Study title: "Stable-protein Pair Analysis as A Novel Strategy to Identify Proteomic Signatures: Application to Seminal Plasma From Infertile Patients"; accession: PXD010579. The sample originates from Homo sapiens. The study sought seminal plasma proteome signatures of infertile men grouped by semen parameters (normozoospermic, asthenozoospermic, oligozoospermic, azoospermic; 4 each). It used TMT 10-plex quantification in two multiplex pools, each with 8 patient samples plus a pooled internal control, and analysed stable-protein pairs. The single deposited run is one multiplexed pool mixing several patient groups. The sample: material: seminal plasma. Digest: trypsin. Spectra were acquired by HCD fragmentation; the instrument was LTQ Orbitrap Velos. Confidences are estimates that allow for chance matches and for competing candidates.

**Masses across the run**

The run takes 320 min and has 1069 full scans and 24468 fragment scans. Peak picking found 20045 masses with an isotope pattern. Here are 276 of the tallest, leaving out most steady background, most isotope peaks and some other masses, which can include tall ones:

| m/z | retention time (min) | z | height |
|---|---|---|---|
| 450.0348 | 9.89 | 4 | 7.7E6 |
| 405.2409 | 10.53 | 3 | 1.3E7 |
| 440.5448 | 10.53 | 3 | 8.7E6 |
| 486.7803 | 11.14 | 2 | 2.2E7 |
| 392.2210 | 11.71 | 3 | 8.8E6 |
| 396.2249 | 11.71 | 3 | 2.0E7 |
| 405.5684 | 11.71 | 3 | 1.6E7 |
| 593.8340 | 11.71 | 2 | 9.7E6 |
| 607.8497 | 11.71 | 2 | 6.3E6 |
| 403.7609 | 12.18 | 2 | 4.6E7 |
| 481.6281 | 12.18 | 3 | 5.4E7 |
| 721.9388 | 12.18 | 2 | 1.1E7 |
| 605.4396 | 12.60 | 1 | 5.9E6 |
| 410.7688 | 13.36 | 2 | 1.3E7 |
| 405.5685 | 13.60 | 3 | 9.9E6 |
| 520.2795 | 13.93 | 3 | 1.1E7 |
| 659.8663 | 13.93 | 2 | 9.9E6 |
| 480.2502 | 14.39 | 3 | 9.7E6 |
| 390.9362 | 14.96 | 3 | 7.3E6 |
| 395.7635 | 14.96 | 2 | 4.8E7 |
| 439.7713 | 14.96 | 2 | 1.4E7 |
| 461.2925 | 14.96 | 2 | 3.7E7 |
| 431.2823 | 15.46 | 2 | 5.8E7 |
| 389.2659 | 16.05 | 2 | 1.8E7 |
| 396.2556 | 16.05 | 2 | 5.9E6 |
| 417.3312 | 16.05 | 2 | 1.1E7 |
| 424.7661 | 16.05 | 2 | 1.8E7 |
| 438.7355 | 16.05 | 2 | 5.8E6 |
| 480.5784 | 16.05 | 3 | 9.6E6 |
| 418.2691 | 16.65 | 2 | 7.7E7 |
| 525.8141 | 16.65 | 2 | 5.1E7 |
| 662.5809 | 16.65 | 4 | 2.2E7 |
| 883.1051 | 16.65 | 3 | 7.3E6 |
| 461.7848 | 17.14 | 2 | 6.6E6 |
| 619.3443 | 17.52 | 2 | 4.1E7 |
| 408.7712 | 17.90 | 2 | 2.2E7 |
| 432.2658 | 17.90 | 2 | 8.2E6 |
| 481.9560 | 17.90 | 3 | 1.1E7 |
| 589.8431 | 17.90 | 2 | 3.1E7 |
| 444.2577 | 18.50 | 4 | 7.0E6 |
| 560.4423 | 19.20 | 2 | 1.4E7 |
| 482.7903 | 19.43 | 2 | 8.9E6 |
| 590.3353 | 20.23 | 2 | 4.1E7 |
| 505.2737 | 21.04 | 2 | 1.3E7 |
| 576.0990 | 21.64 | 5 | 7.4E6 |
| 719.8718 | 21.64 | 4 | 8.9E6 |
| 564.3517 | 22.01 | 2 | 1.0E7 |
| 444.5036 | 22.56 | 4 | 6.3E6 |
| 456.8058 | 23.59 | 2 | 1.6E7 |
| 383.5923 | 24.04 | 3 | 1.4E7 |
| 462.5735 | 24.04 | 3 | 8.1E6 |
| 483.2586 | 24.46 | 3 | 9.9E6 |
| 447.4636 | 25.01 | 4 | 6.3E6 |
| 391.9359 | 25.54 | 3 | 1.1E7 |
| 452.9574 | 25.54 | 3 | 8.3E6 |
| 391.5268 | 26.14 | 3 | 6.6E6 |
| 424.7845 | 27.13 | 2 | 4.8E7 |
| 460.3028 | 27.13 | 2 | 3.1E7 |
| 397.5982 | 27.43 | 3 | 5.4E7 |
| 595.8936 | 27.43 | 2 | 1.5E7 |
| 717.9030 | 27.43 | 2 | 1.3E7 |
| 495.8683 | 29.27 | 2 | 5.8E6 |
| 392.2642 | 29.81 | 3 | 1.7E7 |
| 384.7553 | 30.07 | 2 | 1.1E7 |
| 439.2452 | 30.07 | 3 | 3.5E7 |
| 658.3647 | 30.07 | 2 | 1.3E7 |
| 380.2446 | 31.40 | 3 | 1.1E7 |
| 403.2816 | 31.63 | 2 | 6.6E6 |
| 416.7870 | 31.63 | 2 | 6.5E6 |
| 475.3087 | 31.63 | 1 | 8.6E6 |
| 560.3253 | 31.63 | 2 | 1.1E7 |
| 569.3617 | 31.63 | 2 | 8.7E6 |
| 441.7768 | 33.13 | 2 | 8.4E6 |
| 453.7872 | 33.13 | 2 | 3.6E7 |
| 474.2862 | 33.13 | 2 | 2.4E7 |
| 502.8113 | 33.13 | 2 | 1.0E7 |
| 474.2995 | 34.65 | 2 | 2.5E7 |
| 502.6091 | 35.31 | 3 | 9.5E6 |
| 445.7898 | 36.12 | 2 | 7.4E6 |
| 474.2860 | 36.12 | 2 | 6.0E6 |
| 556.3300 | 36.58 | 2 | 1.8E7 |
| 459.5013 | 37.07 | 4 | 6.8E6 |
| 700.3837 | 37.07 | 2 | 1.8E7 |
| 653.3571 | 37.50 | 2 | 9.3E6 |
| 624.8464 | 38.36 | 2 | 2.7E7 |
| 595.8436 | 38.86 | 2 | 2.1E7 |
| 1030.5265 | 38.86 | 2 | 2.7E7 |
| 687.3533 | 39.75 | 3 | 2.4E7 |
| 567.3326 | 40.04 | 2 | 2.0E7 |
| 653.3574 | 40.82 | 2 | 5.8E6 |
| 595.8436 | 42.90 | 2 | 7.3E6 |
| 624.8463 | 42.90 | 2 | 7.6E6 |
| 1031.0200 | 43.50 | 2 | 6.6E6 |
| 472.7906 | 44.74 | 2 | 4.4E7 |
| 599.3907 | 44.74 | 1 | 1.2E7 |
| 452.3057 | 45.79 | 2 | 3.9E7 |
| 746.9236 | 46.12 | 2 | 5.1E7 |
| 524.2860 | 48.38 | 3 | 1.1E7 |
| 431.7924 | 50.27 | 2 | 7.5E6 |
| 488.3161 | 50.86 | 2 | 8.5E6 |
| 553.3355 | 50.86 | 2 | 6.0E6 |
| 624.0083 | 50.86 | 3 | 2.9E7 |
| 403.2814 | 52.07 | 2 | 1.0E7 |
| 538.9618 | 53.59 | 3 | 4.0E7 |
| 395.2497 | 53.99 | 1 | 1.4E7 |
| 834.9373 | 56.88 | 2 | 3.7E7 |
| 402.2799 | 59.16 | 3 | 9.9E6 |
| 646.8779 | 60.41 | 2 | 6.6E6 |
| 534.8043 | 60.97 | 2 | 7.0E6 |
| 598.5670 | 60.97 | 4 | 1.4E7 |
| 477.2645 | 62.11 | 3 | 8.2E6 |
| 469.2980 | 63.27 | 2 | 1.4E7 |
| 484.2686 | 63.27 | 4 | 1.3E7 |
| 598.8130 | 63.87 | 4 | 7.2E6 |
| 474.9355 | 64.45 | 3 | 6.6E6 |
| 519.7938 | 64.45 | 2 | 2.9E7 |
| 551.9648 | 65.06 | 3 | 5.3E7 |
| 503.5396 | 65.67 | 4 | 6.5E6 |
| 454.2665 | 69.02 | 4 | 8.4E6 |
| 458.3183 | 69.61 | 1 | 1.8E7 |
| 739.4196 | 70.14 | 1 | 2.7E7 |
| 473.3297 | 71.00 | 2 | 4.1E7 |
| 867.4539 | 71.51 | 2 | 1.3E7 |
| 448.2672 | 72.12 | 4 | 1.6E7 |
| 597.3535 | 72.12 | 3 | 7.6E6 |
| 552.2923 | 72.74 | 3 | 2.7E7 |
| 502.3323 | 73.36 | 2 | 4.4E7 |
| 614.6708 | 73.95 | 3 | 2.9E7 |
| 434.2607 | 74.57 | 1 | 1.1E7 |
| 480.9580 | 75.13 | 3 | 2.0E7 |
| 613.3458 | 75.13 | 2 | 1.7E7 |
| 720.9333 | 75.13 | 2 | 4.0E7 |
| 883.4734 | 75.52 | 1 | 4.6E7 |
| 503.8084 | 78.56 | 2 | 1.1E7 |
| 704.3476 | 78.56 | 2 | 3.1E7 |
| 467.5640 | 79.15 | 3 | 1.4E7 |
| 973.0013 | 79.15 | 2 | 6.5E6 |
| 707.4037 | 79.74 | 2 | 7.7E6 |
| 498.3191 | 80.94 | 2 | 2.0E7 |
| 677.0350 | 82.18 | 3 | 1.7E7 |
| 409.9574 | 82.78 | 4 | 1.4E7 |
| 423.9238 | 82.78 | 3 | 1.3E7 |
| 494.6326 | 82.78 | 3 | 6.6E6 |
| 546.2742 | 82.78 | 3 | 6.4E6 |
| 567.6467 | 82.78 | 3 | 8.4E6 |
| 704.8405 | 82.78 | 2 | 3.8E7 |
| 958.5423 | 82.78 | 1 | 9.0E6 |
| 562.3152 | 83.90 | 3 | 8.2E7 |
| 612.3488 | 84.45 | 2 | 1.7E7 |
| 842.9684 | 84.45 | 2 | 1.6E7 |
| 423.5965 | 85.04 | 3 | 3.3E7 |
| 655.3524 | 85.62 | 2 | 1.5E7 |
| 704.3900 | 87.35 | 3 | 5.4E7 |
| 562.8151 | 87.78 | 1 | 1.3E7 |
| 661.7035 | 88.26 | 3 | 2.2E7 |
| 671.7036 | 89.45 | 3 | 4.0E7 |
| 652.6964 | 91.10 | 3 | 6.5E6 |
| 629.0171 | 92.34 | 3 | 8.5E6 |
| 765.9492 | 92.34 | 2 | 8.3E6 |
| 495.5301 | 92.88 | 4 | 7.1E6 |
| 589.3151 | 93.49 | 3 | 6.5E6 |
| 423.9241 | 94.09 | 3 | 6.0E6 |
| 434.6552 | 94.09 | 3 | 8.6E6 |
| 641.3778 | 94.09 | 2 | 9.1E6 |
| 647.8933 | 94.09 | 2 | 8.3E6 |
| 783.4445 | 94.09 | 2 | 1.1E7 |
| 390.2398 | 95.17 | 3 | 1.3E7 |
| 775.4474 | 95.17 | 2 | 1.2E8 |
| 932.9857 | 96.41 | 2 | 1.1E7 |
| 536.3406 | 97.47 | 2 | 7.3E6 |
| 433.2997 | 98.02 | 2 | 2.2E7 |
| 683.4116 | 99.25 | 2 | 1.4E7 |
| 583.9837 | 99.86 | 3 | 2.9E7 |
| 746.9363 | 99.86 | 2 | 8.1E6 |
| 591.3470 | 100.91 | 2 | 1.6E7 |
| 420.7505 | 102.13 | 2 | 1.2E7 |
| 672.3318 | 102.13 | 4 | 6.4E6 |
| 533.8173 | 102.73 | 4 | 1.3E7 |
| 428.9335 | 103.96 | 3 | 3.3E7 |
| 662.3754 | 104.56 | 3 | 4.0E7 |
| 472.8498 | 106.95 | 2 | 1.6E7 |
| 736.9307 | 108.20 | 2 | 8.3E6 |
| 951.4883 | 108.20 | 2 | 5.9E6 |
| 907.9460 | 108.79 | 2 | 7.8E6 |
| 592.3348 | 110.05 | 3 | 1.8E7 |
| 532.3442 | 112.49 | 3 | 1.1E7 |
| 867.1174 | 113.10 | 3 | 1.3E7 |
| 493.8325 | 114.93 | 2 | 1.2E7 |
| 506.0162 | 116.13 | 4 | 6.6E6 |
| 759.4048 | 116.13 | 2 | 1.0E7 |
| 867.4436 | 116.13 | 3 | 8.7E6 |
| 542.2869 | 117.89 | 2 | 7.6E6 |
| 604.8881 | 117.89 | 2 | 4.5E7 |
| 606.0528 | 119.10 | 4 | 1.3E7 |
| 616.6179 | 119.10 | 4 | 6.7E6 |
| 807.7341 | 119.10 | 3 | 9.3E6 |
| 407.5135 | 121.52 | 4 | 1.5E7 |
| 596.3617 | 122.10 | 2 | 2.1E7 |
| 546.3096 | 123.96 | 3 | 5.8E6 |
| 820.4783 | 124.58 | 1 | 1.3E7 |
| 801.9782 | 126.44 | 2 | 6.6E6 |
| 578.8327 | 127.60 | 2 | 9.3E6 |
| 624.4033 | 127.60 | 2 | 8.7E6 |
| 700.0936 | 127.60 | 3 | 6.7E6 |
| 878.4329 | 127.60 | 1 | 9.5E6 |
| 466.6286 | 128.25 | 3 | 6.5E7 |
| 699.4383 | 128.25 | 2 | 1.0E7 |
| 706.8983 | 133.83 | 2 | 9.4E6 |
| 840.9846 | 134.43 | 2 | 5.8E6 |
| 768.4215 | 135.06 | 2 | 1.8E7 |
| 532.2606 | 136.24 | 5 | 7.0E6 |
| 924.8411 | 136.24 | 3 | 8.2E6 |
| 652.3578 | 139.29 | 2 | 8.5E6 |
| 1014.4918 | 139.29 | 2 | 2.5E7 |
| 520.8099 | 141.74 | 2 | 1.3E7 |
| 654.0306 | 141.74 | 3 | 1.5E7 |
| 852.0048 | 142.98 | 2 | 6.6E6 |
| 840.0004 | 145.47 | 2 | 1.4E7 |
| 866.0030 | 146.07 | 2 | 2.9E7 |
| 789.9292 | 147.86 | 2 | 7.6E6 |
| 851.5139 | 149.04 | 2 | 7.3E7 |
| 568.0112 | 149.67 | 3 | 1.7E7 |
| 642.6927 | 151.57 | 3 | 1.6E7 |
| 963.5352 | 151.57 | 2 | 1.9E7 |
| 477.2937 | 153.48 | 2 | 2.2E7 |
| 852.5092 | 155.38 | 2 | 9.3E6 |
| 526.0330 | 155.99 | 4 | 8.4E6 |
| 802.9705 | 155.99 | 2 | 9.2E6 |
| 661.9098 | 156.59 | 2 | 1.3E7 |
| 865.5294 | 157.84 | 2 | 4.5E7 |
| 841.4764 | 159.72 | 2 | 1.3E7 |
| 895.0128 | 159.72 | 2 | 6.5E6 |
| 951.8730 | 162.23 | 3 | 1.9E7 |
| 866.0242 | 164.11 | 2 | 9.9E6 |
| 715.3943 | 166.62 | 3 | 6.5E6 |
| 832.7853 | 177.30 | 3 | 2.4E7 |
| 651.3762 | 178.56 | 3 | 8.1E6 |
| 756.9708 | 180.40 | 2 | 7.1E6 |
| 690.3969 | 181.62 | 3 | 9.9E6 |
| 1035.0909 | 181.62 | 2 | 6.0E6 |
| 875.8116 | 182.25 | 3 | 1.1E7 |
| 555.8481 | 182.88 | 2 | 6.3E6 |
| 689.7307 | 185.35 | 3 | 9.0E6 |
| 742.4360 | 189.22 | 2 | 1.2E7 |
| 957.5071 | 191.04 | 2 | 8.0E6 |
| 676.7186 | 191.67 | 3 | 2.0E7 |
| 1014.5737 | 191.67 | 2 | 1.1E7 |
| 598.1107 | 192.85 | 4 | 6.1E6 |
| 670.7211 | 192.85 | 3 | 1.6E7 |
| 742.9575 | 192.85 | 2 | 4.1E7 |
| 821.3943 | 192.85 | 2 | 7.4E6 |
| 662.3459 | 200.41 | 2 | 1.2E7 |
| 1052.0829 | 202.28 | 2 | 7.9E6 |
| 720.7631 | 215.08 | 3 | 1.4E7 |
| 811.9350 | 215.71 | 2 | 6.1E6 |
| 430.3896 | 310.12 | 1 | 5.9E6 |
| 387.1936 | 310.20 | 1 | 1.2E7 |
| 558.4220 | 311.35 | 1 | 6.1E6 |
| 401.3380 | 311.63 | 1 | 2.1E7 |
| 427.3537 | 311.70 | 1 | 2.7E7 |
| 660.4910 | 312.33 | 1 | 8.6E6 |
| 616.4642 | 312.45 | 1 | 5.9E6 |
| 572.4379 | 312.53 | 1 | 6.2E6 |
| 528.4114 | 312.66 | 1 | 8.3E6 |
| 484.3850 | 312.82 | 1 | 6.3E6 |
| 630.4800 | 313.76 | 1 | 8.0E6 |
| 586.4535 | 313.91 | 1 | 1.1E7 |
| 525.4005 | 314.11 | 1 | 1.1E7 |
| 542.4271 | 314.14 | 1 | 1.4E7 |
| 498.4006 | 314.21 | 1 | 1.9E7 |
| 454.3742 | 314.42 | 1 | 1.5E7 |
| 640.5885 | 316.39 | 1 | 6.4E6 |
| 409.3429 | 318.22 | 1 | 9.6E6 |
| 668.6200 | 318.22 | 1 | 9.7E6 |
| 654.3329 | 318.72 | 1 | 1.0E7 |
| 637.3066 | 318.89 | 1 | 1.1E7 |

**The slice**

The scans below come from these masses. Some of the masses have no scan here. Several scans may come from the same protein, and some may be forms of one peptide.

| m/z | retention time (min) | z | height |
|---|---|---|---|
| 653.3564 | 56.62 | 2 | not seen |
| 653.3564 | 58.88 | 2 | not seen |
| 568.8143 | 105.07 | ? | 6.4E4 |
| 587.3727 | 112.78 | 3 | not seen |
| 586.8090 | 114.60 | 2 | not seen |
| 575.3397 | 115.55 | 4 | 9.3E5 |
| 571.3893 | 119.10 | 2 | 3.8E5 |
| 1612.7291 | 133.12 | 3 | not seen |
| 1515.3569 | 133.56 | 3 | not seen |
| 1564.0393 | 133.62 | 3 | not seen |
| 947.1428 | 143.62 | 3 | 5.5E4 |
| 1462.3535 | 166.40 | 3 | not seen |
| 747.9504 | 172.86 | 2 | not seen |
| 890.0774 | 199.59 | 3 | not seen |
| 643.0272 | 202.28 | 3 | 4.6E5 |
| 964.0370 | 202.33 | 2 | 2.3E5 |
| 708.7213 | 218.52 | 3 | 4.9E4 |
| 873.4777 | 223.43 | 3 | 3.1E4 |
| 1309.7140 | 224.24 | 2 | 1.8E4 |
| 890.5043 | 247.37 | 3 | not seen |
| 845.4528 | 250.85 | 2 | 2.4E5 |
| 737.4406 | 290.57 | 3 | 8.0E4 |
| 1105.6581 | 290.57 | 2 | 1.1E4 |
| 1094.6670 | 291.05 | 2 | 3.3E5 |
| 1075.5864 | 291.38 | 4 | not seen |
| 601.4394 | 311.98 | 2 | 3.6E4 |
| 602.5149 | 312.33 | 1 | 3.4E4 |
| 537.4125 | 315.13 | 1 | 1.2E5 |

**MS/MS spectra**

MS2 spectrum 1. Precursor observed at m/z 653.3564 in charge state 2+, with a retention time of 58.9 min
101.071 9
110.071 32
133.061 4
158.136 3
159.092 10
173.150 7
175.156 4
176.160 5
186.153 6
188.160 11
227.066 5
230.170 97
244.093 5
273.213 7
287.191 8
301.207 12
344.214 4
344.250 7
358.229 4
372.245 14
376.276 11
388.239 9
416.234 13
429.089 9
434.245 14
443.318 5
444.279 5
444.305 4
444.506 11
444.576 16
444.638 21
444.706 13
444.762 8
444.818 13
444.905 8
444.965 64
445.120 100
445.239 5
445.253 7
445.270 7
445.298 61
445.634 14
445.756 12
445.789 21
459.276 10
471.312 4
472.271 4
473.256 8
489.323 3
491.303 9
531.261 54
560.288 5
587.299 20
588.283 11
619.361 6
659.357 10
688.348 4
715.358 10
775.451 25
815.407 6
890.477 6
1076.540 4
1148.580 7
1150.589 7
Interpretation: unknown

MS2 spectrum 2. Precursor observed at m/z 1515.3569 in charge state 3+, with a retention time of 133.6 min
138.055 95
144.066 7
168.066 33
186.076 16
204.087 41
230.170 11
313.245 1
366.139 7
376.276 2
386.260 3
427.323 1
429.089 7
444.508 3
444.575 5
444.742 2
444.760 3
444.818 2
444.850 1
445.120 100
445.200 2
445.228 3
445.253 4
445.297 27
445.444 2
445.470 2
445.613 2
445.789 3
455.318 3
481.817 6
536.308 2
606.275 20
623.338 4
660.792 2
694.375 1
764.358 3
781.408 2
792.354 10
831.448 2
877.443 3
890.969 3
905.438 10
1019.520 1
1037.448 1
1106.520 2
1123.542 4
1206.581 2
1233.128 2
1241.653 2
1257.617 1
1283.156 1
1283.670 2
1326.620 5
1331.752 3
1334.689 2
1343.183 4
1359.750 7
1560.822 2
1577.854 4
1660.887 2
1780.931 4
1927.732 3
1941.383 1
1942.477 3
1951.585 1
Interpretation: [TMT6plex]-TC[Carbamidomethyl]DWLPK[TMT6plex]PNMSASC[Carbamidomethyl]K[TMT6plex] plus an N-glycan near 2061 Da; its composition is open, taking the precursor as the M+1 isotope peak - strong
Protein: Prosaposin (PSAP, P07602)
Ion assignments: HexNAc fragment oxonium = 138.055 | HexNAc fragment oxonium = 144.066 | HexNAc-2H2O oxonium = 168.066 | HexNAc-H2O oxonium = 186.076 | HexNAc oxonium = 204.087 | tag ion = 230.170 | HexHexNAc oxonium = 366.139 | y(1) = 376.276 | internal PK[TMT6plex]-CO = 427.323 | internal PK[TMT6plex] = 455.318 | y(2) = 536.308 | b(3) = 606.275 | y(3) = 623.338 | y(4) = 694.375 | a(4) = 764.358 | y(5) = 781.408 | b(4) = 792.354 | a(5) = 877.443 | b(5) = 905.438 | y(8)-NH3 = 1106.520 | y(8) = 1123.542 | Y0++ = 1241.653 | a(7) = 1331.752 | Y1++ = 1343.183 | b(7) = 1359.750 | y(10)-NH3 = 1560.822 | y(10) = 1577.854

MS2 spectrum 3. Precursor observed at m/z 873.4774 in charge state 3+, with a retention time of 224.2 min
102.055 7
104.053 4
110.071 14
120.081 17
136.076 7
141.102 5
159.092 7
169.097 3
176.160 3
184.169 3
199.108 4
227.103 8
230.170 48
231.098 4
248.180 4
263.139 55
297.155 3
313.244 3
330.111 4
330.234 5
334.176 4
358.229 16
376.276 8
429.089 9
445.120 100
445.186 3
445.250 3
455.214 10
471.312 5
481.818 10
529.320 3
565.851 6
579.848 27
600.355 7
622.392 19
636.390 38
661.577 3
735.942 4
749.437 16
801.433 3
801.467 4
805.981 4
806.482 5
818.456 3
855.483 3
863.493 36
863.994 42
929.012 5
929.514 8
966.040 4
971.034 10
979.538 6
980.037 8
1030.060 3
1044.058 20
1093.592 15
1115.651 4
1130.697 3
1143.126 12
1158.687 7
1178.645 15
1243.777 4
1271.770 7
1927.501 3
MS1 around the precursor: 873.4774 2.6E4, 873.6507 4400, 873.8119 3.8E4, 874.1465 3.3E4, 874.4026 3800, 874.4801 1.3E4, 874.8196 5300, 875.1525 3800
Interpretation: [TMT6plex]-QLESNK[TMT6plex]IPELDMTEVVAPF - very strong
Protein: Prosaposin (PSAP, P07602)
Ion assignments: immonium E = 102.055 | immonium M = 104.053 | immonium F = 120.081 | internal AP-CO = 141.102 | internal AP = 169.097 | internal PE-CO = 199.108 | internal PE = 227.103 | tag ion = 230.170 | internal TE = 231.098 | y(2) = 263.139 | a(1) = 330.234 | y(3) = 334.176 | b(1) = 358.229 | internal PELD = 455.214 | b(2) = 471.312 | b(6)++ = 579.848 | b(3) = 600.355 | b(7)++ = 636.390 | b(9)++ = 749.437 | b(5) = 801.433 | b(10)++ = 805.981 | b(10)++ M+1 = 806.482 | b(11)++ = 863.493 | b(11)++ M+1 = 863.994 | b(12)++ = 929.012 | b(12)++ M+1 = 929.514 | b(13)++ = 979.538 | b(13)++ M+1 = 980.037 | b(14)++ = 1044.058 | b(15)++ = 1093.592 | a(6) = 1130.697 | b(16)++ = 1143.126 | b(6) = 1158.687 | b(17)++ = 1178.645 | a(7) = 1243.777 | b(7) = 1271.770

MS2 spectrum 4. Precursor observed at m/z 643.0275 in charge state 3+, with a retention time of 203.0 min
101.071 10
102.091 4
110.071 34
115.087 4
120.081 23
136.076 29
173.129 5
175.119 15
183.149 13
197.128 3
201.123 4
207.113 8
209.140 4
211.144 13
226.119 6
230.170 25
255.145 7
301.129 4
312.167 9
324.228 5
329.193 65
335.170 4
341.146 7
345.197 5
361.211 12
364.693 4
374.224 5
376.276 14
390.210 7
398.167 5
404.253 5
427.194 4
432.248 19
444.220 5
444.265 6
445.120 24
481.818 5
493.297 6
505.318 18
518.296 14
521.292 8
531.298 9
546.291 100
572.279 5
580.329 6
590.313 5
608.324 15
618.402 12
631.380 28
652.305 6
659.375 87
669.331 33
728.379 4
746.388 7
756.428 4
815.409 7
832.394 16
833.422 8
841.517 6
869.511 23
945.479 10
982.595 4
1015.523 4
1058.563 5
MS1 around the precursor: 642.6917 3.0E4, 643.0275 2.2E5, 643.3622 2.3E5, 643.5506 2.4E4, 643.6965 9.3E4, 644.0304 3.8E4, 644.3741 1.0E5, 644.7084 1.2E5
Interpretation: [TMT6plex]-MANIPLLLYPQDGPR - very strong
Protein: Prosaposin (PSAP, P07602)
Ion assignments: immonium Q = 101.071 | immonium Y = 136.076 | y(1) = 175.119 | internal IP-CO = 183.149 | internal IP = 211.144 | internal PQ = 226.119 | tag ion = 230.170 | y(2)-NH3 = 255.145 | y(3)-NH3 = 312.167 | internal IPL = 324.228 | y(3) = 329.193 | y(6)++ = 335.170 | internal PQD = 341.146 | b(1) = 361.211 | internal PQDG = 398.167 | a(2) = 404.253 | y(4)-NH3 = 427.194 | b(2) = 432.248 | y(4) = 444.220 | a(3) = 518.296 | b(3) = 546.291 | y(5) = 572.279 | a(4) = 631.380 | y(6)-NH3 = 652.305 | b(4) = 659.375 | y(6) = 669.331 | b(5) = 756.428 | y(7) = 832.394 | a(6) = 841.517 | b(6) = 869.511 | y(8) = 945.479 | b(7) = 982.595 | y(9) = 1058.563

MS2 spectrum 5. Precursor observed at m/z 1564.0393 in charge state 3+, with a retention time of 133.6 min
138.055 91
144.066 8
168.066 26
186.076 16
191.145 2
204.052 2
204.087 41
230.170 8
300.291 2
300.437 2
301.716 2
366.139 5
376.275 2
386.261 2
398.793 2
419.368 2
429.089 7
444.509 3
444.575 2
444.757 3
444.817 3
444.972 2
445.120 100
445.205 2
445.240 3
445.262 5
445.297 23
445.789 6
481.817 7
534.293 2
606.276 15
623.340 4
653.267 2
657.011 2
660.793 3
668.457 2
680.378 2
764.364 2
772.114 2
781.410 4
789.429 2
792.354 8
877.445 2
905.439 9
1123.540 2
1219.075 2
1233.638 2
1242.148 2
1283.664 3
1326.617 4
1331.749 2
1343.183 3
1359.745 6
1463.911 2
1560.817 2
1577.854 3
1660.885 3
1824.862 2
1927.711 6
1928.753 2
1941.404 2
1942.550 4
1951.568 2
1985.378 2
Interpretation: unknown

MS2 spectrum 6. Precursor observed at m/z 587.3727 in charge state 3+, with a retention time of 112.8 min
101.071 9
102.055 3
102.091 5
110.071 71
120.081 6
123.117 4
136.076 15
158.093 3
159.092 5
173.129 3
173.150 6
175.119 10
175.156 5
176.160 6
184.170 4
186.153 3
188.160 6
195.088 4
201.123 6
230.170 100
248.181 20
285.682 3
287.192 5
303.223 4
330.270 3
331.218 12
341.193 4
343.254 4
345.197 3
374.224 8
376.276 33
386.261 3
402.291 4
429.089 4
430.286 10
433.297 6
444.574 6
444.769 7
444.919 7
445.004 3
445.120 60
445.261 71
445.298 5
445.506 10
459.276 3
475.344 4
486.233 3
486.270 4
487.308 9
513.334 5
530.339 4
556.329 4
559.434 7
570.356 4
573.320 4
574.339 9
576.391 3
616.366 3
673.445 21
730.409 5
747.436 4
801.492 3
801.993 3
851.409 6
Interpretation: [TMT6plex]-TVWNK[TMT6plex]PTVK[TMT6plex] - very strong
Protein: Prosaposin (PSAP, P07602)
Ion assignments: immonium W = 159.092 | tag ion = 230.170 | a(1) = 303.223 | b(1) = 331.218 | y(1) = 376.276 | a(2) = 402.291 | b(2) = 430.286 | y(2) = 475.344 | y(3) = 576.391 | b(3) = 616.366 | y(4) = 673.445 | b(4) = 730.409

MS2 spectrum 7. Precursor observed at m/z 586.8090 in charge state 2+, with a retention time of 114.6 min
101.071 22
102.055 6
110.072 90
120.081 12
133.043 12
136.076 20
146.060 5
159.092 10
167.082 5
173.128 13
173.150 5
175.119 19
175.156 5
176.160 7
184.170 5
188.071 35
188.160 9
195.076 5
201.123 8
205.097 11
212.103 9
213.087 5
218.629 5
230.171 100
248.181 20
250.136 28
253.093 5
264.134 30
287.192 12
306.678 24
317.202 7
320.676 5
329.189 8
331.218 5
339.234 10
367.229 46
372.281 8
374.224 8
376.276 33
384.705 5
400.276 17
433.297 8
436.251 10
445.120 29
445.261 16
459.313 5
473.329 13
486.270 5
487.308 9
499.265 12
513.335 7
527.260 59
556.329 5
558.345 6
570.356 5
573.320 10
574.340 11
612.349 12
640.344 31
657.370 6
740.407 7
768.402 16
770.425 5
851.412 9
Interpretation: [TMT6plex]-HC[Carbamidomethyl]LQTVW - strong
Protein: Prosaposin (PSAP, P07602)
Ion assignments: immonium Q = 101.071 | immonium H = 110.072 | immonium C(cam) = 133.043 | immonium W = 159.092 | y(1) = 205.097 | tag ion = 230.171 | a(1) = 339.234 | b(1) = 367.229 | b(4)++ = 384.705 | a(2) = 499.265 | b(2) = 527.260 | a(3) = 612.349 | b(3) = 640.344 | a(4) = 740.407 | b(4) = 768.402

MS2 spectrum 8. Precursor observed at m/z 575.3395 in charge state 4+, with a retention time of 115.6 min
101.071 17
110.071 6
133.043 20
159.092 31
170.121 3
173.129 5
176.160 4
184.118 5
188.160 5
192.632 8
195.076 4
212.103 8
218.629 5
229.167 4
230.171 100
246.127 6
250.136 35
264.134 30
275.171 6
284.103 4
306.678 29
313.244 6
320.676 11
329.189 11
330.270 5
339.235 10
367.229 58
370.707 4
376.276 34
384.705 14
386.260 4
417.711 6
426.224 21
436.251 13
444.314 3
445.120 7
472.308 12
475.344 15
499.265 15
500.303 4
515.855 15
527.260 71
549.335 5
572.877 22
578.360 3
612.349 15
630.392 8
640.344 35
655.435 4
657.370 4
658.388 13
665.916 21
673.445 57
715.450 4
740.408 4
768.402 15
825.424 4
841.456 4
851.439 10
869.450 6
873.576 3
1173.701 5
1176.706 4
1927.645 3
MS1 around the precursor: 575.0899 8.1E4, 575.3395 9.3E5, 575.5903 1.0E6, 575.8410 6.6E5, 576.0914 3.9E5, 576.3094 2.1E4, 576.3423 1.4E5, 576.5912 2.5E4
Compared with scan 6, this peptide measures about 538.23 Da heavier. The peaks in common include scan 6's y(1), y(2) and y(4). Moved by the same mass: scan 6's b(1) to 869.450 (b(5) here).
Interpretation: [TMT6plex]-HC[Carbamidomethyl]LQTVWNK[TMT6plex]PTVK[TMT6plex] - very strong
Protein: Prosaposin (PSAP, P07602)
Ion assignments: immonium Q = 101.071 | immonium H = 110.071 | immonium C(cam) = 133.043 | immonium W = 159.092 | b(1)++ = 184.118 | tag ion = 230.171 | b(2)++ = 264.134 | b(3)++ = 320.676 | a(1) = 339.235 | b(1) = 367.229 | y(1) = 376.276 | b(4)++ = 384.705 | b(5)-H2O++ = 426.224 | internal NK[TMT6plex]-CO = 444.314 | internal NK[TMT6plex] = 472.308 | y(2) = 475.344 | a(2) = 499.265 | y(5)++ = 515.855 | b(2) = 527.260 | y(6)++ = 572.877 | a(3) = 612.349 | b(3) = 640.344 | y(4)-H2O = 655.435 | internal WNK[TMT6plex] = 658.388 | y(7)++ = 665.916 | y(4) = 673.445 | y(8)++ = 715.450 | a(4) = 740.408 | b(4) = 768.402 | a(5) = 841.456 | b(5)-H2O = 851.439 | b(5) = 869.450

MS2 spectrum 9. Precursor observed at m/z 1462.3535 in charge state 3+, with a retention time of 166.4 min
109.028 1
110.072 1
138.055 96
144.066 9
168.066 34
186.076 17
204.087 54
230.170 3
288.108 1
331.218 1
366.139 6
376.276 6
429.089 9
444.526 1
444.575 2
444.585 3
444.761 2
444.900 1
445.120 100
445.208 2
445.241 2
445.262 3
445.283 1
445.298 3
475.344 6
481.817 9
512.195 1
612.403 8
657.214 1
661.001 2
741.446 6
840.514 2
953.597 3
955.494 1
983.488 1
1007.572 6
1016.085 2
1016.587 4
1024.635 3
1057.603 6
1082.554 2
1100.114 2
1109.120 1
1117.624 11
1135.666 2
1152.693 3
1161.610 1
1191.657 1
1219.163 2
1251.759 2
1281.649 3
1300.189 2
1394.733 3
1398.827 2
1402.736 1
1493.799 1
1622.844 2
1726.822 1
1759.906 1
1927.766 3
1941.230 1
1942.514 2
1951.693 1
Interpretation: [TMT6plex]-TNSTFVQALVEHVK[TMT6plex] carrying about 2353 Da of N-glycan of unsettled composition, taking the precursor as the M+1 isotope peak - strong
Protein: Prosaposin (PSAP, P07602)
Ion assignments: immonium H = 110.072 | HexNAc fragment oxonium = 138.055 | HexNAc fragment oxonium = 144.066 | HexNAc-2H2O oxonium = 168.066 | HexNAc-H2O oxonium = 186.076 | HexNAc oxonium = 204.087 | tag ion = 230.170 | b(1) = 331.218 | HexHexNAc oxonium = 366.139 | y(1) = 376.276 | b(2) = 445.262 | y(2) = 475.344 | y(3) = 612.403 | y(4) = 741.446 | y(5) = 840.514 | y(6) = 953.597 | Y0++ = 1016.085 | Y0++ M+1 = 1016.587 | y(7) = 1024.635 | Y1++ = 1117.624 | y(8)-NH3 = 1135.666 | y(8) = 1152.693 | b(9) = 1191.657 | Y2++ = 1219.163 | y(9) = 1251.759 | Y3++ = 1300.189 | y(10) = 1398.827 | b(11)-NH3 = 1402.736

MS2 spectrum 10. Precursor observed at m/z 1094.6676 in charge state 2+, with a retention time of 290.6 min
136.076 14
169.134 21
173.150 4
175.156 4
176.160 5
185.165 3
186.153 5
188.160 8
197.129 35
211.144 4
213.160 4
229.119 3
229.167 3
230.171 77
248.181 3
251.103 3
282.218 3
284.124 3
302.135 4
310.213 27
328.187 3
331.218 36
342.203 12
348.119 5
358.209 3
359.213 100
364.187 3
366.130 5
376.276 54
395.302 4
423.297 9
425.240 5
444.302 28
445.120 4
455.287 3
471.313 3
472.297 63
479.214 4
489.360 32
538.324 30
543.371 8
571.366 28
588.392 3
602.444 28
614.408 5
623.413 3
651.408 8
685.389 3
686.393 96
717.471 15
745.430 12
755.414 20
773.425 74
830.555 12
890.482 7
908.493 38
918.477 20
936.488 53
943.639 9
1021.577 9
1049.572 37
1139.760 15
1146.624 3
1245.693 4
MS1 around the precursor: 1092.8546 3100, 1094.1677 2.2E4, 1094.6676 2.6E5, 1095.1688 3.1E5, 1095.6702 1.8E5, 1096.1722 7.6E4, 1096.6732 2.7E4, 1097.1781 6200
Interpretation: [TMT6plex]-EIVDSYLPVILDIIK[TMT6plex] - very strong
Protein: Prosaposin (PSAP, P07602)
Ion assignments: immonium Y = 136.076 | internal PV-CO = 169.134 | internal IV-CO = 185.165 | internal PV = 197.129 | internal LP = 211.144 | internal IV = 213.160 | internal LD = 229.119 | tag ion = 230.171 | internal SY = 251.103 | internal VDS-H2O = 284.124 | internal VDS = 302.135 | internal LPV = 310.213 | internal IVD = 328.187 | a(1) = 331.218 | internal ILD = 342.203 | internal DSY-H2O = 348.119 | b(1) = 359.213 | internal SYL = 364.187 | internal DSY = 366.130 | y(1) = 376.276 | internal LPVI = 423.297 | a(2) = 444.302 | internal ILDI = 455.287 | b(2) = 472.297 | internal DSYL = 479.214 | y(2) = 489.360 | internal PVILD = 538.324 | a(3) = 543.371 | b(3) = 571.366 | y(3) = 602.444 | internal PVILDI = 651.408 | b(4) = 686.393 | y(4) = 717.471 | a(5) = 745.430 | b(5)-H2O = 755.414 | b(5) = 773.425 | y(5) = 830.555 | a(6) = 908.493 | b(6)-H2O = 918.477 | b(6) = 936.488 | y(6) = 943.639 | a(7) = 1021.577 | b(7) = 1049.572 | y(8) = 1139.760 | b(8) = 1146.624 | b(9) = 1245.693

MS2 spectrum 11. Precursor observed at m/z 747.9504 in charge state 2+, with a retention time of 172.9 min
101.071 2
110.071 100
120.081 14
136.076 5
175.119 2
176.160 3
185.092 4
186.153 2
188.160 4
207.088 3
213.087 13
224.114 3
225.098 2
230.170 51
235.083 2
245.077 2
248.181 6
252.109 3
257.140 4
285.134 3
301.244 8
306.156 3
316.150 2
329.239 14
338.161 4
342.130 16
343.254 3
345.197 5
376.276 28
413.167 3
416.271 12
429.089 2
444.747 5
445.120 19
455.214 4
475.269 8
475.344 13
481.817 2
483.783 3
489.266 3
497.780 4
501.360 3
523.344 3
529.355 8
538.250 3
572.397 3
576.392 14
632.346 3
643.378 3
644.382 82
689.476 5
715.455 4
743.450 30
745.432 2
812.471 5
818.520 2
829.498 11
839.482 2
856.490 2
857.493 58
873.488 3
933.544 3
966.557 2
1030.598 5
Interpretation: [TMT6plex]-DLSSLQVFK[TMT6plex] - moderate
Protein: Matrix-remodeling-associated protein 5 (MXRA5, Q9NR99), if the peptide is right
Ion assignments: immonium Q = 101.071 | immonium F = 120.081 | tag ion = 230.170 | b(1) = 345.197 | y(1) = 376.276 | y(2) = 523.344 | b(4) = 632.346 | b(5) = 745.432 | b(6) = 873.488

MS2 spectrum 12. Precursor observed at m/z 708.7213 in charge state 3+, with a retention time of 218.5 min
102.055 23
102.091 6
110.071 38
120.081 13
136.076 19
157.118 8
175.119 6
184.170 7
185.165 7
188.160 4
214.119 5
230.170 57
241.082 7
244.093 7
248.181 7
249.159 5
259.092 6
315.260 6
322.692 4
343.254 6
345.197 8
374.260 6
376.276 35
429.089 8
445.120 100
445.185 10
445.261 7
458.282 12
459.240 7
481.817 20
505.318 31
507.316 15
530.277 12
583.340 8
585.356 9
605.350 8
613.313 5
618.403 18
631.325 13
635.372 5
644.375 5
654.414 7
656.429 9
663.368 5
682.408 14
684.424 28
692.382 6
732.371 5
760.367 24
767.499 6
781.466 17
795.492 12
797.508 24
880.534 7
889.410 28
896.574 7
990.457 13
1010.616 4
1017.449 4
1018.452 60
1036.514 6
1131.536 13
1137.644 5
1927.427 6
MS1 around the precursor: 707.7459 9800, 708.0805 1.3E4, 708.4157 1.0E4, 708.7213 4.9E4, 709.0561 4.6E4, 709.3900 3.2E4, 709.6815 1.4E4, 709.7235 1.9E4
Interpretation: [TMT6plex]-DNATEEEILVYLEK[TMT6plex] - very strong
Protein: Prosaposin (PSAP, P07602)
Ion assignments: immonium E = 102.055 | immonium Y = 136.076 | tag ion = 230.170 | b(1) = 345.197 | y(1) = 376.276 | b(2) = 459.240 | y(2) = 505.318 | b(3) = 530.277 | b(4)-H2O = 613.313 | y(3) = 618.403 | b(4) = 631.325 | a(5) = 732.371 | b(5) = 760.367 | y(4) = 781.466 | y(5) = 880.534 | b(6) = 889.410 | a(7) = 990.457 | b(7) = 1018.452 | b(8) = 1131.536

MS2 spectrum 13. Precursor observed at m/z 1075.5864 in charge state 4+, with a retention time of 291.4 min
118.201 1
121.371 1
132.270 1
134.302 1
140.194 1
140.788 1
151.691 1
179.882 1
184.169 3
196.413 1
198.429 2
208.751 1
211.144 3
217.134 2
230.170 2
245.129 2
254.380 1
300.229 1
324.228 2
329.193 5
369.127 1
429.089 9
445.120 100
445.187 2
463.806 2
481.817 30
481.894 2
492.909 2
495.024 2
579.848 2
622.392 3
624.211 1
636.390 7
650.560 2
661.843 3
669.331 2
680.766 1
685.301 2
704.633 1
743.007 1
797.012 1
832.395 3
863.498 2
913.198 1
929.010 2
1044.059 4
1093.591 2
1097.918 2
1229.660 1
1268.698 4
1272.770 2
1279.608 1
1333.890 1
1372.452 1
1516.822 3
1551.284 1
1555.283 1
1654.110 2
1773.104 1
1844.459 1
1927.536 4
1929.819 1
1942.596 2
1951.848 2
Interpretation: [TMT6plex]-QLESNK[TMT6plex]IPELDMTEVVAPFMANIPLLLYPQDGPR selected as M+2 - strong
Protein: Prosaposin (PSAP, P07602)
Ion assignments: tag ion = 230.170 | y(3) = 329.193 | b(6)++ = 579.848 | b(7)++ = 636.390 | y(6) = 669.331 | y(7) = 832.395 | b(11)++ = 863.498 | b(12)++ = 929.010 | b(14)++ = 1044.059 | b(15)++ = 1093.591 | y(11) = 1268.698 | b(30)++ = 1927.536

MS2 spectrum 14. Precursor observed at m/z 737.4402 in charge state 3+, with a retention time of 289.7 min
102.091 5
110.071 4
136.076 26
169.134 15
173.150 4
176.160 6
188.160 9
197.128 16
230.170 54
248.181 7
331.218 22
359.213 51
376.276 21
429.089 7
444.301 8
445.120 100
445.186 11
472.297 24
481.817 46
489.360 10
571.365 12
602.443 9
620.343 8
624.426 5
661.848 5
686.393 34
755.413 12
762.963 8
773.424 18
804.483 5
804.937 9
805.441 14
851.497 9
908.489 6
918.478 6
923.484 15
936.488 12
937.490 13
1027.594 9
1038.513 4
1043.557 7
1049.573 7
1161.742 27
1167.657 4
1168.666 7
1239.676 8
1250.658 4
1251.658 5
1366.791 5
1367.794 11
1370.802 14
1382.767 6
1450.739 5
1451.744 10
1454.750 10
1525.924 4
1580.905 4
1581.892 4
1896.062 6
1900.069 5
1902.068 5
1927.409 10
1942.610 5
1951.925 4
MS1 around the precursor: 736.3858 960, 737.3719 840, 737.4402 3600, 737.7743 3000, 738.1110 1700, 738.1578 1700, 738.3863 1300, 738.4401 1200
Relative to scan 10, the neutral mass is about 21.98 Da heavier. Recurring here: scan 10's b(3), b(4), b(5), b(6), b(7), y(1), y(2) and y(3). Moved by the same mass: scan 10's y(8) to 1161.742.
Interpretation: [TMT6plex]-EIVDSYLPVILDIIK[TMT6plex], carrying a sodium ion in place of a proton (+21.982 Da) at an undetermined site - strong
Protein: Prosaposin (PSAP, P07602)
Ion assignments: immonium Y = 136.076 | tag ion = 230.170 | a(1) = 331.218 | b(1) = 359.213 | y(1) = 376.276 | a(2) = 444.301 | b(2) = 472.297 | y(2) = 489.360 | b(3) = 571.365 | y(3) = 602.443 | b(4) = 686.393 | b(5)-H2O = 755.413 | y(11)++ = 762.963 | b(5) = 773.424 | a(6) = 908.489 | b(6)-H2O = 918.478 | b(6) = 936.488 | b(6) M+1 = 937.490 | b(7) = 1049.573 | y(8) = 1161.742

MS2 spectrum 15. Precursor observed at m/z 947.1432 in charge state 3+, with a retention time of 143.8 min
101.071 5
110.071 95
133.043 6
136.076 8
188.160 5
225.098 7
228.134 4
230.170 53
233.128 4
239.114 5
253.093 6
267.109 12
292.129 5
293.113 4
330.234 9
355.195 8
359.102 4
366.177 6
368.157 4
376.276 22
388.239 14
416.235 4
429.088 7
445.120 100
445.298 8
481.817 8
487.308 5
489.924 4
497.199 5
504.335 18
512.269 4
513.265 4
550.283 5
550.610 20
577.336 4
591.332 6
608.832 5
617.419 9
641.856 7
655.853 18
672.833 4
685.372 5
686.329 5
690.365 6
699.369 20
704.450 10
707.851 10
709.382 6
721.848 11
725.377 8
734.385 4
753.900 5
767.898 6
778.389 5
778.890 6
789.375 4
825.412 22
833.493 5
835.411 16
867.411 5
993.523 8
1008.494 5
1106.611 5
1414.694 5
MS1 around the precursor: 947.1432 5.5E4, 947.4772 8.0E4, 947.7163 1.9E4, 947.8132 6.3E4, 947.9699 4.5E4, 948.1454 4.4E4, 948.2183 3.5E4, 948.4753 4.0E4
Interpretation: [TMT6plex]-GEM[Oxidation]SRPGEVC[Carbamidomethyl]SALNLC[Carbamidomethyl]ESLQK[TMT6plex] - strong
Protein: Prosaposin (PSAP, P07602)
Ion assignments: immonium Q = 101.071 | immonium C(cam) = 133.043 | tag ion = 230.170 | y(1) = 376.276 | a(2) = 388.239 | b(2) = 416.235 | y(2)-NH3 = 487.308 | y(2) = 504.335 | y(3) = 617.419 | y(4) = 704.450 | b(5)-NH3 = 789.375 | y(5) = 833.493 | b(14)++ = 867.411 | y(6) = 993.523 | y(7) = 1106.611

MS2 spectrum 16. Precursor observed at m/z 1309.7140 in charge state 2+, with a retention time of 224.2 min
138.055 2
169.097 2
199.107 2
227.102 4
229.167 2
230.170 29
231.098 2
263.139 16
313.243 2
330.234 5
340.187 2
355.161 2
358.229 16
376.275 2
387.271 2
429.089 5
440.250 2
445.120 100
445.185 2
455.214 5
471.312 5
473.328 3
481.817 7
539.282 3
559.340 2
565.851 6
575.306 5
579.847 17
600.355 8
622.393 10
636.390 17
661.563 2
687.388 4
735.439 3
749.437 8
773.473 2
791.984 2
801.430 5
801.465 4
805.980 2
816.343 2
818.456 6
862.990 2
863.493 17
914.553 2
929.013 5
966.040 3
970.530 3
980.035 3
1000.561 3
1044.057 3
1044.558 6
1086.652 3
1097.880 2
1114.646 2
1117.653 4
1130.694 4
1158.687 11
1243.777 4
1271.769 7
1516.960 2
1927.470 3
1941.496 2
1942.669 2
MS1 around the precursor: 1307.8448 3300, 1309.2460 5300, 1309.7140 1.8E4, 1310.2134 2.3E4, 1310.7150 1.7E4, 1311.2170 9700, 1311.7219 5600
The same neutral mass as scan 3, at another charge and at about the same time. Shared peaks include scan 3's b(6), b(7), b(9)++, b(10)++, b(11)++, b(12)++, b(14)++ and y(2).
Interpretation: [TMT6plex]-QLESNK[TMT6plex]IPELDMTEVVAPF - very strong
Protein: Prosaposin (PSAP, P07602)
Ion assignments: tag ion = 230.170 | y(2) = 263.139 | a(1) = 330.234 | internal IPE = 340.187 | b(1) = 358.229 | internal PELD = 455.214 | b(2) = 471.312 | internal SNK[TMT6plex] = 559.340 | b(3) = 600.355 | b(4) = 687.388 | b(9)++ = 749.437 | b(5) = 801.430 | b(10)++ = 805.980 | b(11)++ = 863.493 | b(12)++ = 929.013 | b(13)-H2O++ = 970.530 | b(14)++ = 1044.057 | b(14)++ M+1 = 1044.558 | a(6) = 1130.694 | b(6) = 1158.687 | a(7) = 1243.777 | b(7) = 1271.769

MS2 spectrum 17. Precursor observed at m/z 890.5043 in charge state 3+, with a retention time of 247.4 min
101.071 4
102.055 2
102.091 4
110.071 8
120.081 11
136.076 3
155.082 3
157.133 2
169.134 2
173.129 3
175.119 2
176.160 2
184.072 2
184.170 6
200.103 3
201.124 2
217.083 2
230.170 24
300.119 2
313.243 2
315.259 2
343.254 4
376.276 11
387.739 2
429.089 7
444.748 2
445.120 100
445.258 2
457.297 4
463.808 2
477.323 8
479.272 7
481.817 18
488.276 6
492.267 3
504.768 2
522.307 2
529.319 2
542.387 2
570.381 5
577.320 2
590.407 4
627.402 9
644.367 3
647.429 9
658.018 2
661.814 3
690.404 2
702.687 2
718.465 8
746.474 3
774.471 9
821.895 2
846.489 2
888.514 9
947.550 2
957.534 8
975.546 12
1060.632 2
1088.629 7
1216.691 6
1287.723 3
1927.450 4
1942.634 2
Interpretation: [TMT6plex]-INLGFNSIQALSETSFAGLTK[TMT6plex] - very strong
Protein: Matrix-remodeling-associated protein 5 (MXRA5, Q9NR99)
Ion assignments: immonium Q = 101.071 | immonium E = 102.055 | immonium F = 120.081 | tag ion = 230.170 | a(1) = 315.259 | b(1) = 343.254 | y(1) = 376.276 | b(2) = 457.297 | y(2) = 477.323 | a(3) = 542.387 | b(3) = 570.381 | y(3) = 590.407 | b(4) = 627.402 | y(4) = 647.429 | y(5) = 718.465 | a(5) = 746.474 | b(5) = 774.471 | b(6) = 888.514 | a(7) = 947.550 | b(7)-H2O = 957.534 | b(7) = 975.546 | a(8) = 1060.632 | b(8) = 1088.629 | b(9) = 1216.691 | b(10) = 1287.723

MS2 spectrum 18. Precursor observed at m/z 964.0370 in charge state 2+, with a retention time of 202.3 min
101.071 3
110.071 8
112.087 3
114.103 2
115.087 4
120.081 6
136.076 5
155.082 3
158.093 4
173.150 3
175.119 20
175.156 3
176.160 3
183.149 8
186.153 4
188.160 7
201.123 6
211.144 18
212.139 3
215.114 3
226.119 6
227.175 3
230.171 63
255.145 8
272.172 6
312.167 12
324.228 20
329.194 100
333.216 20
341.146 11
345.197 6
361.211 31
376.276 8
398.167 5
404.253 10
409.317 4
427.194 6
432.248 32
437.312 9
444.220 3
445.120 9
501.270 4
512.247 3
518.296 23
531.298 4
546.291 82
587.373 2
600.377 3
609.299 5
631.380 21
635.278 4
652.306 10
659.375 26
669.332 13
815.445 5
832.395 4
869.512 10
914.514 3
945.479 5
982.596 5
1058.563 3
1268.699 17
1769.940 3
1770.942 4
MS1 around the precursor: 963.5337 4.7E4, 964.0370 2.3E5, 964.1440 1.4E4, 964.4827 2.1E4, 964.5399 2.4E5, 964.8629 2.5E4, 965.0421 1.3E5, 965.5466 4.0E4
The same neutral mass as scan 4, in a different charge state. The peaks in common include that scan's b(7), y(1), y(3), y(4), y(6), y(7), y(8) and y(9).
Interpretation: [TMT6plex]-MANIPLLLYPQDGPR - very strong
Protein: Prosaposin (PSAP, P07602)
Ion assignments: immonium Q = 101.071 | immonium R-NH3 = 112.087 | immonium Y = 136.076 | internal GP = 155.082 | y(1)-NH3 = 158.093 | y(1) = 175.119 | internal IP-CO = 183.149 | internal IP = 211.144 | internal PQ = 226.119 | internal LL = 227.175 | tag ion = 230.171 | y(2)-NH3 = 255.145 | y(2) = 272.172 | y(3)-NH3 = 312.167 | internal IPL = 324.228 | y(3) = 329.194 | a(1) = 333.216 | internal PQD = 341.146 | b(1) = 361.211 | internal PQDG = 398.167 | a(2) = 404.253 | y(4)-NH3 = 427.194 | b(2) = 432.248 | internal IPLL = 437.312 | y(4) = 444.220 | a(3) = 518.296 | b(3) = 546.291 | internal PLLLY = 600.377 | a(4) = 631.380 | y(6)-NH3 = 652.306 | b(4) = 659.375 | y(6) = 669.332 | y(7) = 832.395 | b(6) = 869.512 | y(8) = 945.479 | b(7) = 982.596 | y(9) = 1058.563 | y(11) = 1268.699

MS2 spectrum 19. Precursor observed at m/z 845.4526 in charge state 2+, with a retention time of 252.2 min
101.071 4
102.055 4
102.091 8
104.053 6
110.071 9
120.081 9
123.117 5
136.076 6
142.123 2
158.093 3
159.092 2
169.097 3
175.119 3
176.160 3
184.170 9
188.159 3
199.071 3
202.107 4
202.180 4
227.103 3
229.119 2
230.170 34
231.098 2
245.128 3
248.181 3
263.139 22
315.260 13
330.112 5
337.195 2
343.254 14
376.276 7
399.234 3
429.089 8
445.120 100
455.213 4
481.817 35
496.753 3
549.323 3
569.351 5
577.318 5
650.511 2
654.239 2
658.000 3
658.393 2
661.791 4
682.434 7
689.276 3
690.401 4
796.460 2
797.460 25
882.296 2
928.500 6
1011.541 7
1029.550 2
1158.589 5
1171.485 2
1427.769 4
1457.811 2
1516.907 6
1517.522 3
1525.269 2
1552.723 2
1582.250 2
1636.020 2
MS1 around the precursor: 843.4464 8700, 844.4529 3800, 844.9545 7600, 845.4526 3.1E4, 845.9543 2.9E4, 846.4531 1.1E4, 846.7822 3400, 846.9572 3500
Interpretation: [TMT6plex]-IPELDMTEVVAPF - very strong
Protein: Prosaposin (PSAP, P07602)
Ion assignments: immonium E = 102.055 | immonium M = 104.053 | immonium F = 120.081 | tag ion = 230.170 | y(2)-H2O = 245.128 | y(2) = 263.139 | a(1) = 315.260 | b(1) = 343.254 | internal PELD = 455.213 | b(3) = 569.351 | b(4) = 682.434 | b(5) = 797.460 | b(6) = 928.500 | b(7)-H2O = 1011.541 | b(7) = 1029.550 | b(8) = 1158.589 | b(11) = 1427.769

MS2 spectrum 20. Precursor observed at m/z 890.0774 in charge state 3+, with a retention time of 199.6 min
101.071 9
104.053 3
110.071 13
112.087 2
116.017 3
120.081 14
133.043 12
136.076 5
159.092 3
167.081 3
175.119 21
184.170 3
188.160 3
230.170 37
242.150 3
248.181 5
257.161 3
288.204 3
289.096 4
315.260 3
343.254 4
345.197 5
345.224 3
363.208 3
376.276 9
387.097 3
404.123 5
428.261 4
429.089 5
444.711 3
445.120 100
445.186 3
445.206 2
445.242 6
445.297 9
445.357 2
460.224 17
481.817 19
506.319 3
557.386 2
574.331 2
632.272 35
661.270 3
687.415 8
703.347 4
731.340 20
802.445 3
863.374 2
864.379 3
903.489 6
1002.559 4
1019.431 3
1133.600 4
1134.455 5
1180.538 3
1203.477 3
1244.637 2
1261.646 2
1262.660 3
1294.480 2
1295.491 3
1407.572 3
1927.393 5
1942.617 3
Interpretation: [TMT6plex]-DN[Deamidated]GDVC[Carbamidomethyl]QDC[Carbamidomethyl]IQMVTDIQTAVR - very strong
Protein: Prosaposin (PSAP, P07602)
Ion assignments: immonium Q = 101.071 | immonium M = 104.053 | immonium R-NH3 = 112.087 | immonium C(cam) = 133.043 | y(1) = 175.119 | tag ion = 230.170 | y(2)-NH3 = 257.161 | b(1) = 345.197 | y(3) = 345.224 | internal C[Carbamidomethyl]QD = 404.123 | y(4)-H2O = 428.261 | b(2) = 460.224 | y(5) = 574.331 | b(4) = 632.272 | y(6) = 687.415 | a(5) = 703.347 | b(5) = 731.340 | y(7) = 802.445 | y(8) = 903.489 | y(9) = 1002.559 | b(7) = 1019.431 | y(10) = 1133.600 | b(8) = 1134.455 | y(11)-NH3 = 1244.637 | y(11) = 1261.646 | y(11) M+1 = 1262.660 | b(9) = 1294.480 | b(9) M+1 = 1295.491 | b(10) = 1407.572

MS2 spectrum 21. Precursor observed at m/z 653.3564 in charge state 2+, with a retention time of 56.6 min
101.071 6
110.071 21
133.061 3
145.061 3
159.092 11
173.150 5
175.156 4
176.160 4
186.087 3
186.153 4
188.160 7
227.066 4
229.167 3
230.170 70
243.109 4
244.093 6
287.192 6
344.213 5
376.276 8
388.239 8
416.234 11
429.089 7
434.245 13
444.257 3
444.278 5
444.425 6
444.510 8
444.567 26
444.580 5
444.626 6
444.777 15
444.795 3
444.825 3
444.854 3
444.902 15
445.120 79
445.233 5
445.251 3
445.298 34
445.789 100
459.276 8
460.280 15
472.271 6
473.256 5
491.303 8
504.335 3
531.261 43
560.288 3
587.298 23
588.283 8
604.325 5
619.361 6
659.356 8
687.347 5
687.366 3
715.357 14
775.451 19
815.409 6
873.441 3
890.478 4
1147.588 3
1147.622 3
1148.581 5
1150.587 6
Interpretation: no peptide assigned

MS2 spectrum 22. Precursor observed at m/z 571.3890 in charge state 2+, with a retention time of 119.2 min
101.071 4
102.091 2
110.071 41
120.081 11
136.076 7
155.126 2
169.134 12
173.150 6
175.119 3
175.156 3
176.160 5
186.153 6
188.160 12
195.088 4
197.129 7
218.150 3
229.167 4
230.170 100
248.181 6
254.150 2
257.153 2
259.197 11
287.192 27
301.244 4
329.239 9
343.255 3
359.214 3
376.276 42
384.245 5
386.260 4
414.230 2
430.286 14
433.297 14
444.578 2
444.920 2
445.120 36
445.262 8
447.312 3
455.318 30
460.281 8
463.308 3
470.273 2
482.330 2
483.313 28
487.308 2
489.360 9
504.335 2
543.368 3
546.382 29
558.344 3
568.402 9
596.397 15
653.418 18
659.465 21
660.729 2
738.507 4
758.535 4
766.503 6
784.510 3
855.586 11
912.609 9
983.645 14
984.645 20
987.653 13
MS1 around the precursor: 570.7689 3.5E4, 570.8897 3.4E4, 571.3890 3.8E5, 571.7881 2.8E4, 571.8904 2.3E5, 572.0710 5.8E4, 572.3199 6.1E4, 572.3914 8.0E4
Interpretation: [TMT6plex]-GPVLGLK[TMT6plex] - very strong
Protein: Prosaposin (PSAP, P07602)
Ion assignments: tag ion = 230.170 | a(1) = 259.197 | b(1) = 287.192 | y(1) = 376.276 | b(2) = 384.245 | a(3) = 455.318 | b(3) = 483.313 | y(2) = 489.360 | y(3) = 546.382 | a(4) = 568.402 | b(4) = 596.397 | b(5) = 653.418 | y(4) = 659.465 | a(6) = 738.507 | y(5) = 758.535 | b(6) = 766.503 | y(6) = 855.586

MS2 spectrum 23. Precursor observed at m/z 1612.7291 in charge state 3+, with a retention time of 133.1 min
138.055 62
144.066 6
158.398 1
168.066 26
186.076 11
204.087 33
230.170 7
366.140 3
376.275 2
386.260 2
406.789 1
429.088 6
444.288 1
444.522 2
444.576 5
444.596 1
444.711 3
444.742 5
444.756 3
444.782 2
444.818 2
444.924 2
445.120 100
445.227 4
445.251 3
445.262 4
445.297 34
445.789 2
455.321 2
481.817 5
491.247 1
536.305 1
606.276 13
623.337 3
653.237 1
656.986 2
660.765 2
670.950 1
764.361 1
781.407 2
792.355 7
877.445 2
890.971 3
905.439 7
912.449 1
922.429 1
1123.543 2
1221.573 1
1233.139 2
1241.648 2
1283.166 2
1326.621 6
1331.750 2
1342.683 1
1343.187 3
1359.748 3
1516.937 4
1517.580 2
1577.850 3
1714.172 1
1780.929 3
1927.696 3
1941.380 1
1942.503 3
Interpretation: [TMT6plex]-TC[Carbamidomethyl]DWLPK[TMT6plex]PNMSASC[Carbamidomethyl]K[TMT6plex] with an N-glycan of about 2353 Da, composition not settled, taking the precursor as the M+1 isotope peak - strong
Protein: Prosaposin (PSAP, P07602)
Ion assignments: HexNAc fragment oxonium = 138.055 | HexNAc fragment oxonium = 144.066 | HexNAc-2H2O oxonium = 168.066 | HexNAc-H2O oxonium = 186.076 | HexNAc oxonium = 204.087 | tag ion = 230.170 | HexHexNAc oxonium = 366.140 | y(1) = 376.275 | internal PK[TMT6plex] = 455.321 | b(2) = 491.247 | y(2) = 536.305 | b(3) = 606.276 | y(3) = 623.337 | a(4) = 764.361 | y(5) = 781.407 | b(4) = 792.355 | a(5) = 877.445 | b(5) = 905.439 | y(6) = 912.449 | y(8) = 1123.543 | Y0++ = 1241.648 | a(7) = 1331.750 | Y1++ = 1343.187 | b(7) = 1359.748 | y(10) = 1577.850

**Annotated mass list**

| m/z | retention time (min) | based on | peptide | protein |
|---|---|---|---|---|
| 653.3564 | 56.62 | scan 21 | not assigned | - |
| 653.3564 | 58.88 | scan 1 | not assigned | - |
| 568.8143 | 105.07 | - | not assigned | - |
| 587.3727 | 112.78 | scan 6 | [TMT6plex]-TVWNK[TMT6plex]PTVK[TMT6plex] | PSAP |
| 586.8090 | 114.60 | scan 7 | [TMT6plex]-HC[Carbamidomethyl]LQTVW | PSAP |
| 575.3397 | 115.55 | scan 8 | [TMT6plex]-HC[Carbamidomethyl]LQTVWNK[TMT6plex]PTVK[TMT6plex] | PSAP |
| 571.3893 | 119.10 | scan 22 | [TMT6plex]-GPVLGLK[TMT6plex] | PSAP |
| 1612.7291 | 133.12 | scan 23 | [TMT6plex]-TC[Carbamidomethyl]DWLPK[TMT6plex]PNMSASC[Carbamidomethyl]K[TMT6plex] carrying about 2353 Da of N-glycan of unsettled composition, taking the precursor as the M+1 isotope peak | PSAP |
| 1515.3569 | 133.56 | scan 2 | [TMT6plex]-TC[Carbamidomethyl]DWLPK[TMT6plex]PNMSASC[Carbamidomethyl]K[TMT6plex] plus an N-glycan near 2061 Da; its composition is open, taking the precursor as the M+1 isotope peak | PSAP |
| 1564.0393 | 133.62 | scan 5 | not assigned | - |
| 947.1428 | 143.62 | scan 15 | [TMT6plex]-GEM[Oxidation]SRPGEVC[Carbamidomethyl]SALNLC[Carbamidomethyl]ESLQK[TMT6plex] | PSAP |
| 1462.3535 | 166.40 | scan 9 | [TMT6plex]-TNSTFVQALVEHVK[TMT6plex] plus an N-glycan near 2353 Da; its composition is open, taking the precursor as the M+1 isotope peak | PSAP |
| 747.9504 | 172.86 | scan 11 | [TMT6plex]-DLSSLQVFK[TMT6plex] (uncertain) | MXRA5, if the peptide is right |
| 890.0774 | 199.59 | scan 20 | [TMT6plex]-DN[Deamidated]GDVC[Carbamidomethyl]QDC[Carbamidomethyl]IQMVTDIQTAVR | PSAP |
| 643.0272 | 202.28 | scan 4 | [TMT6plex]-MANIPLLLYPQDGPR | PSAP |
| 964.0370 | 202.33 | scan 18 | [TMT6plex]-MANIPLLLYPQDGPR | PSAP |
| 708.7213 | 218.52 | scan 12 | [TMT6plex]-DNATEEEILVYLEK[TMT6plex] | PSAP |
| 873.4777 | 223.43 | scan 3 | [TMT6plex]-QLESNK[TMT6plex]IPELDMTEVVAPF | PSAP |
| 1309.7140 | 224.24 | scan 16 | [TMT6plex]-QLESNK[TMT6plex]IPELDMTEVVAPF | PSAP |
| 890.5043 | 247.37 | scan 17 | [TMT6plex]-INLGFNSIQALSETSFAGLTK[TMT6plex] | MXRA5 |
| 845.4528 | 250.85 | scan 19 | [TMT6plex]-IPELDMTEVVAPF | PSAP |
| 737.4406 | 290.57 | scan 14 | [TMT6plex]-EIVDSYLPVILDIIK[TMT6plex] plus a sodium ion in place of a proton (+21.982 Da), site not determined | PSAP |
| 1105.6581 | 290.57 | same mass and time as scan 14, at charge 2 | [TMT6plex]-EIVDSYLPVILDIIK[TMT6plex] with a sodium ion in place of a proton (+21.982 Da) (unlocalised) | PSAP |
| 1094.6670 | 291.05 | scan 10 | [TMT6plex]-EIVDSYLPVILDIIK[TMT6plex] | PSAP |
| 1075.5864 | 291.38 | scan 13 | [TMT6plex]-QLESNK[TMT6plex]IPELDMTEVVAPFMANIPLLLYPQDGPR selected as M+2 | PSAP |
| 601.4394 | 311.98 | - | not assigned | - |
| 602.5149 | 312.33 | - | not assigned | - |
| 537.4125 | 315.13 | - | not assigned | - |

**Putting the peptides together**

- Scans 2, 3, 4, 6, 7, 8, 9, 10, 12, 13, 14, 15, 16, 18, 19, 20, 22 and 23: 14 peptides of Prosaposin (PSAP, P07602). These scans cover residues 17-23, 47-59, 79-143, 153-186 and 193-227 of its 524 residues.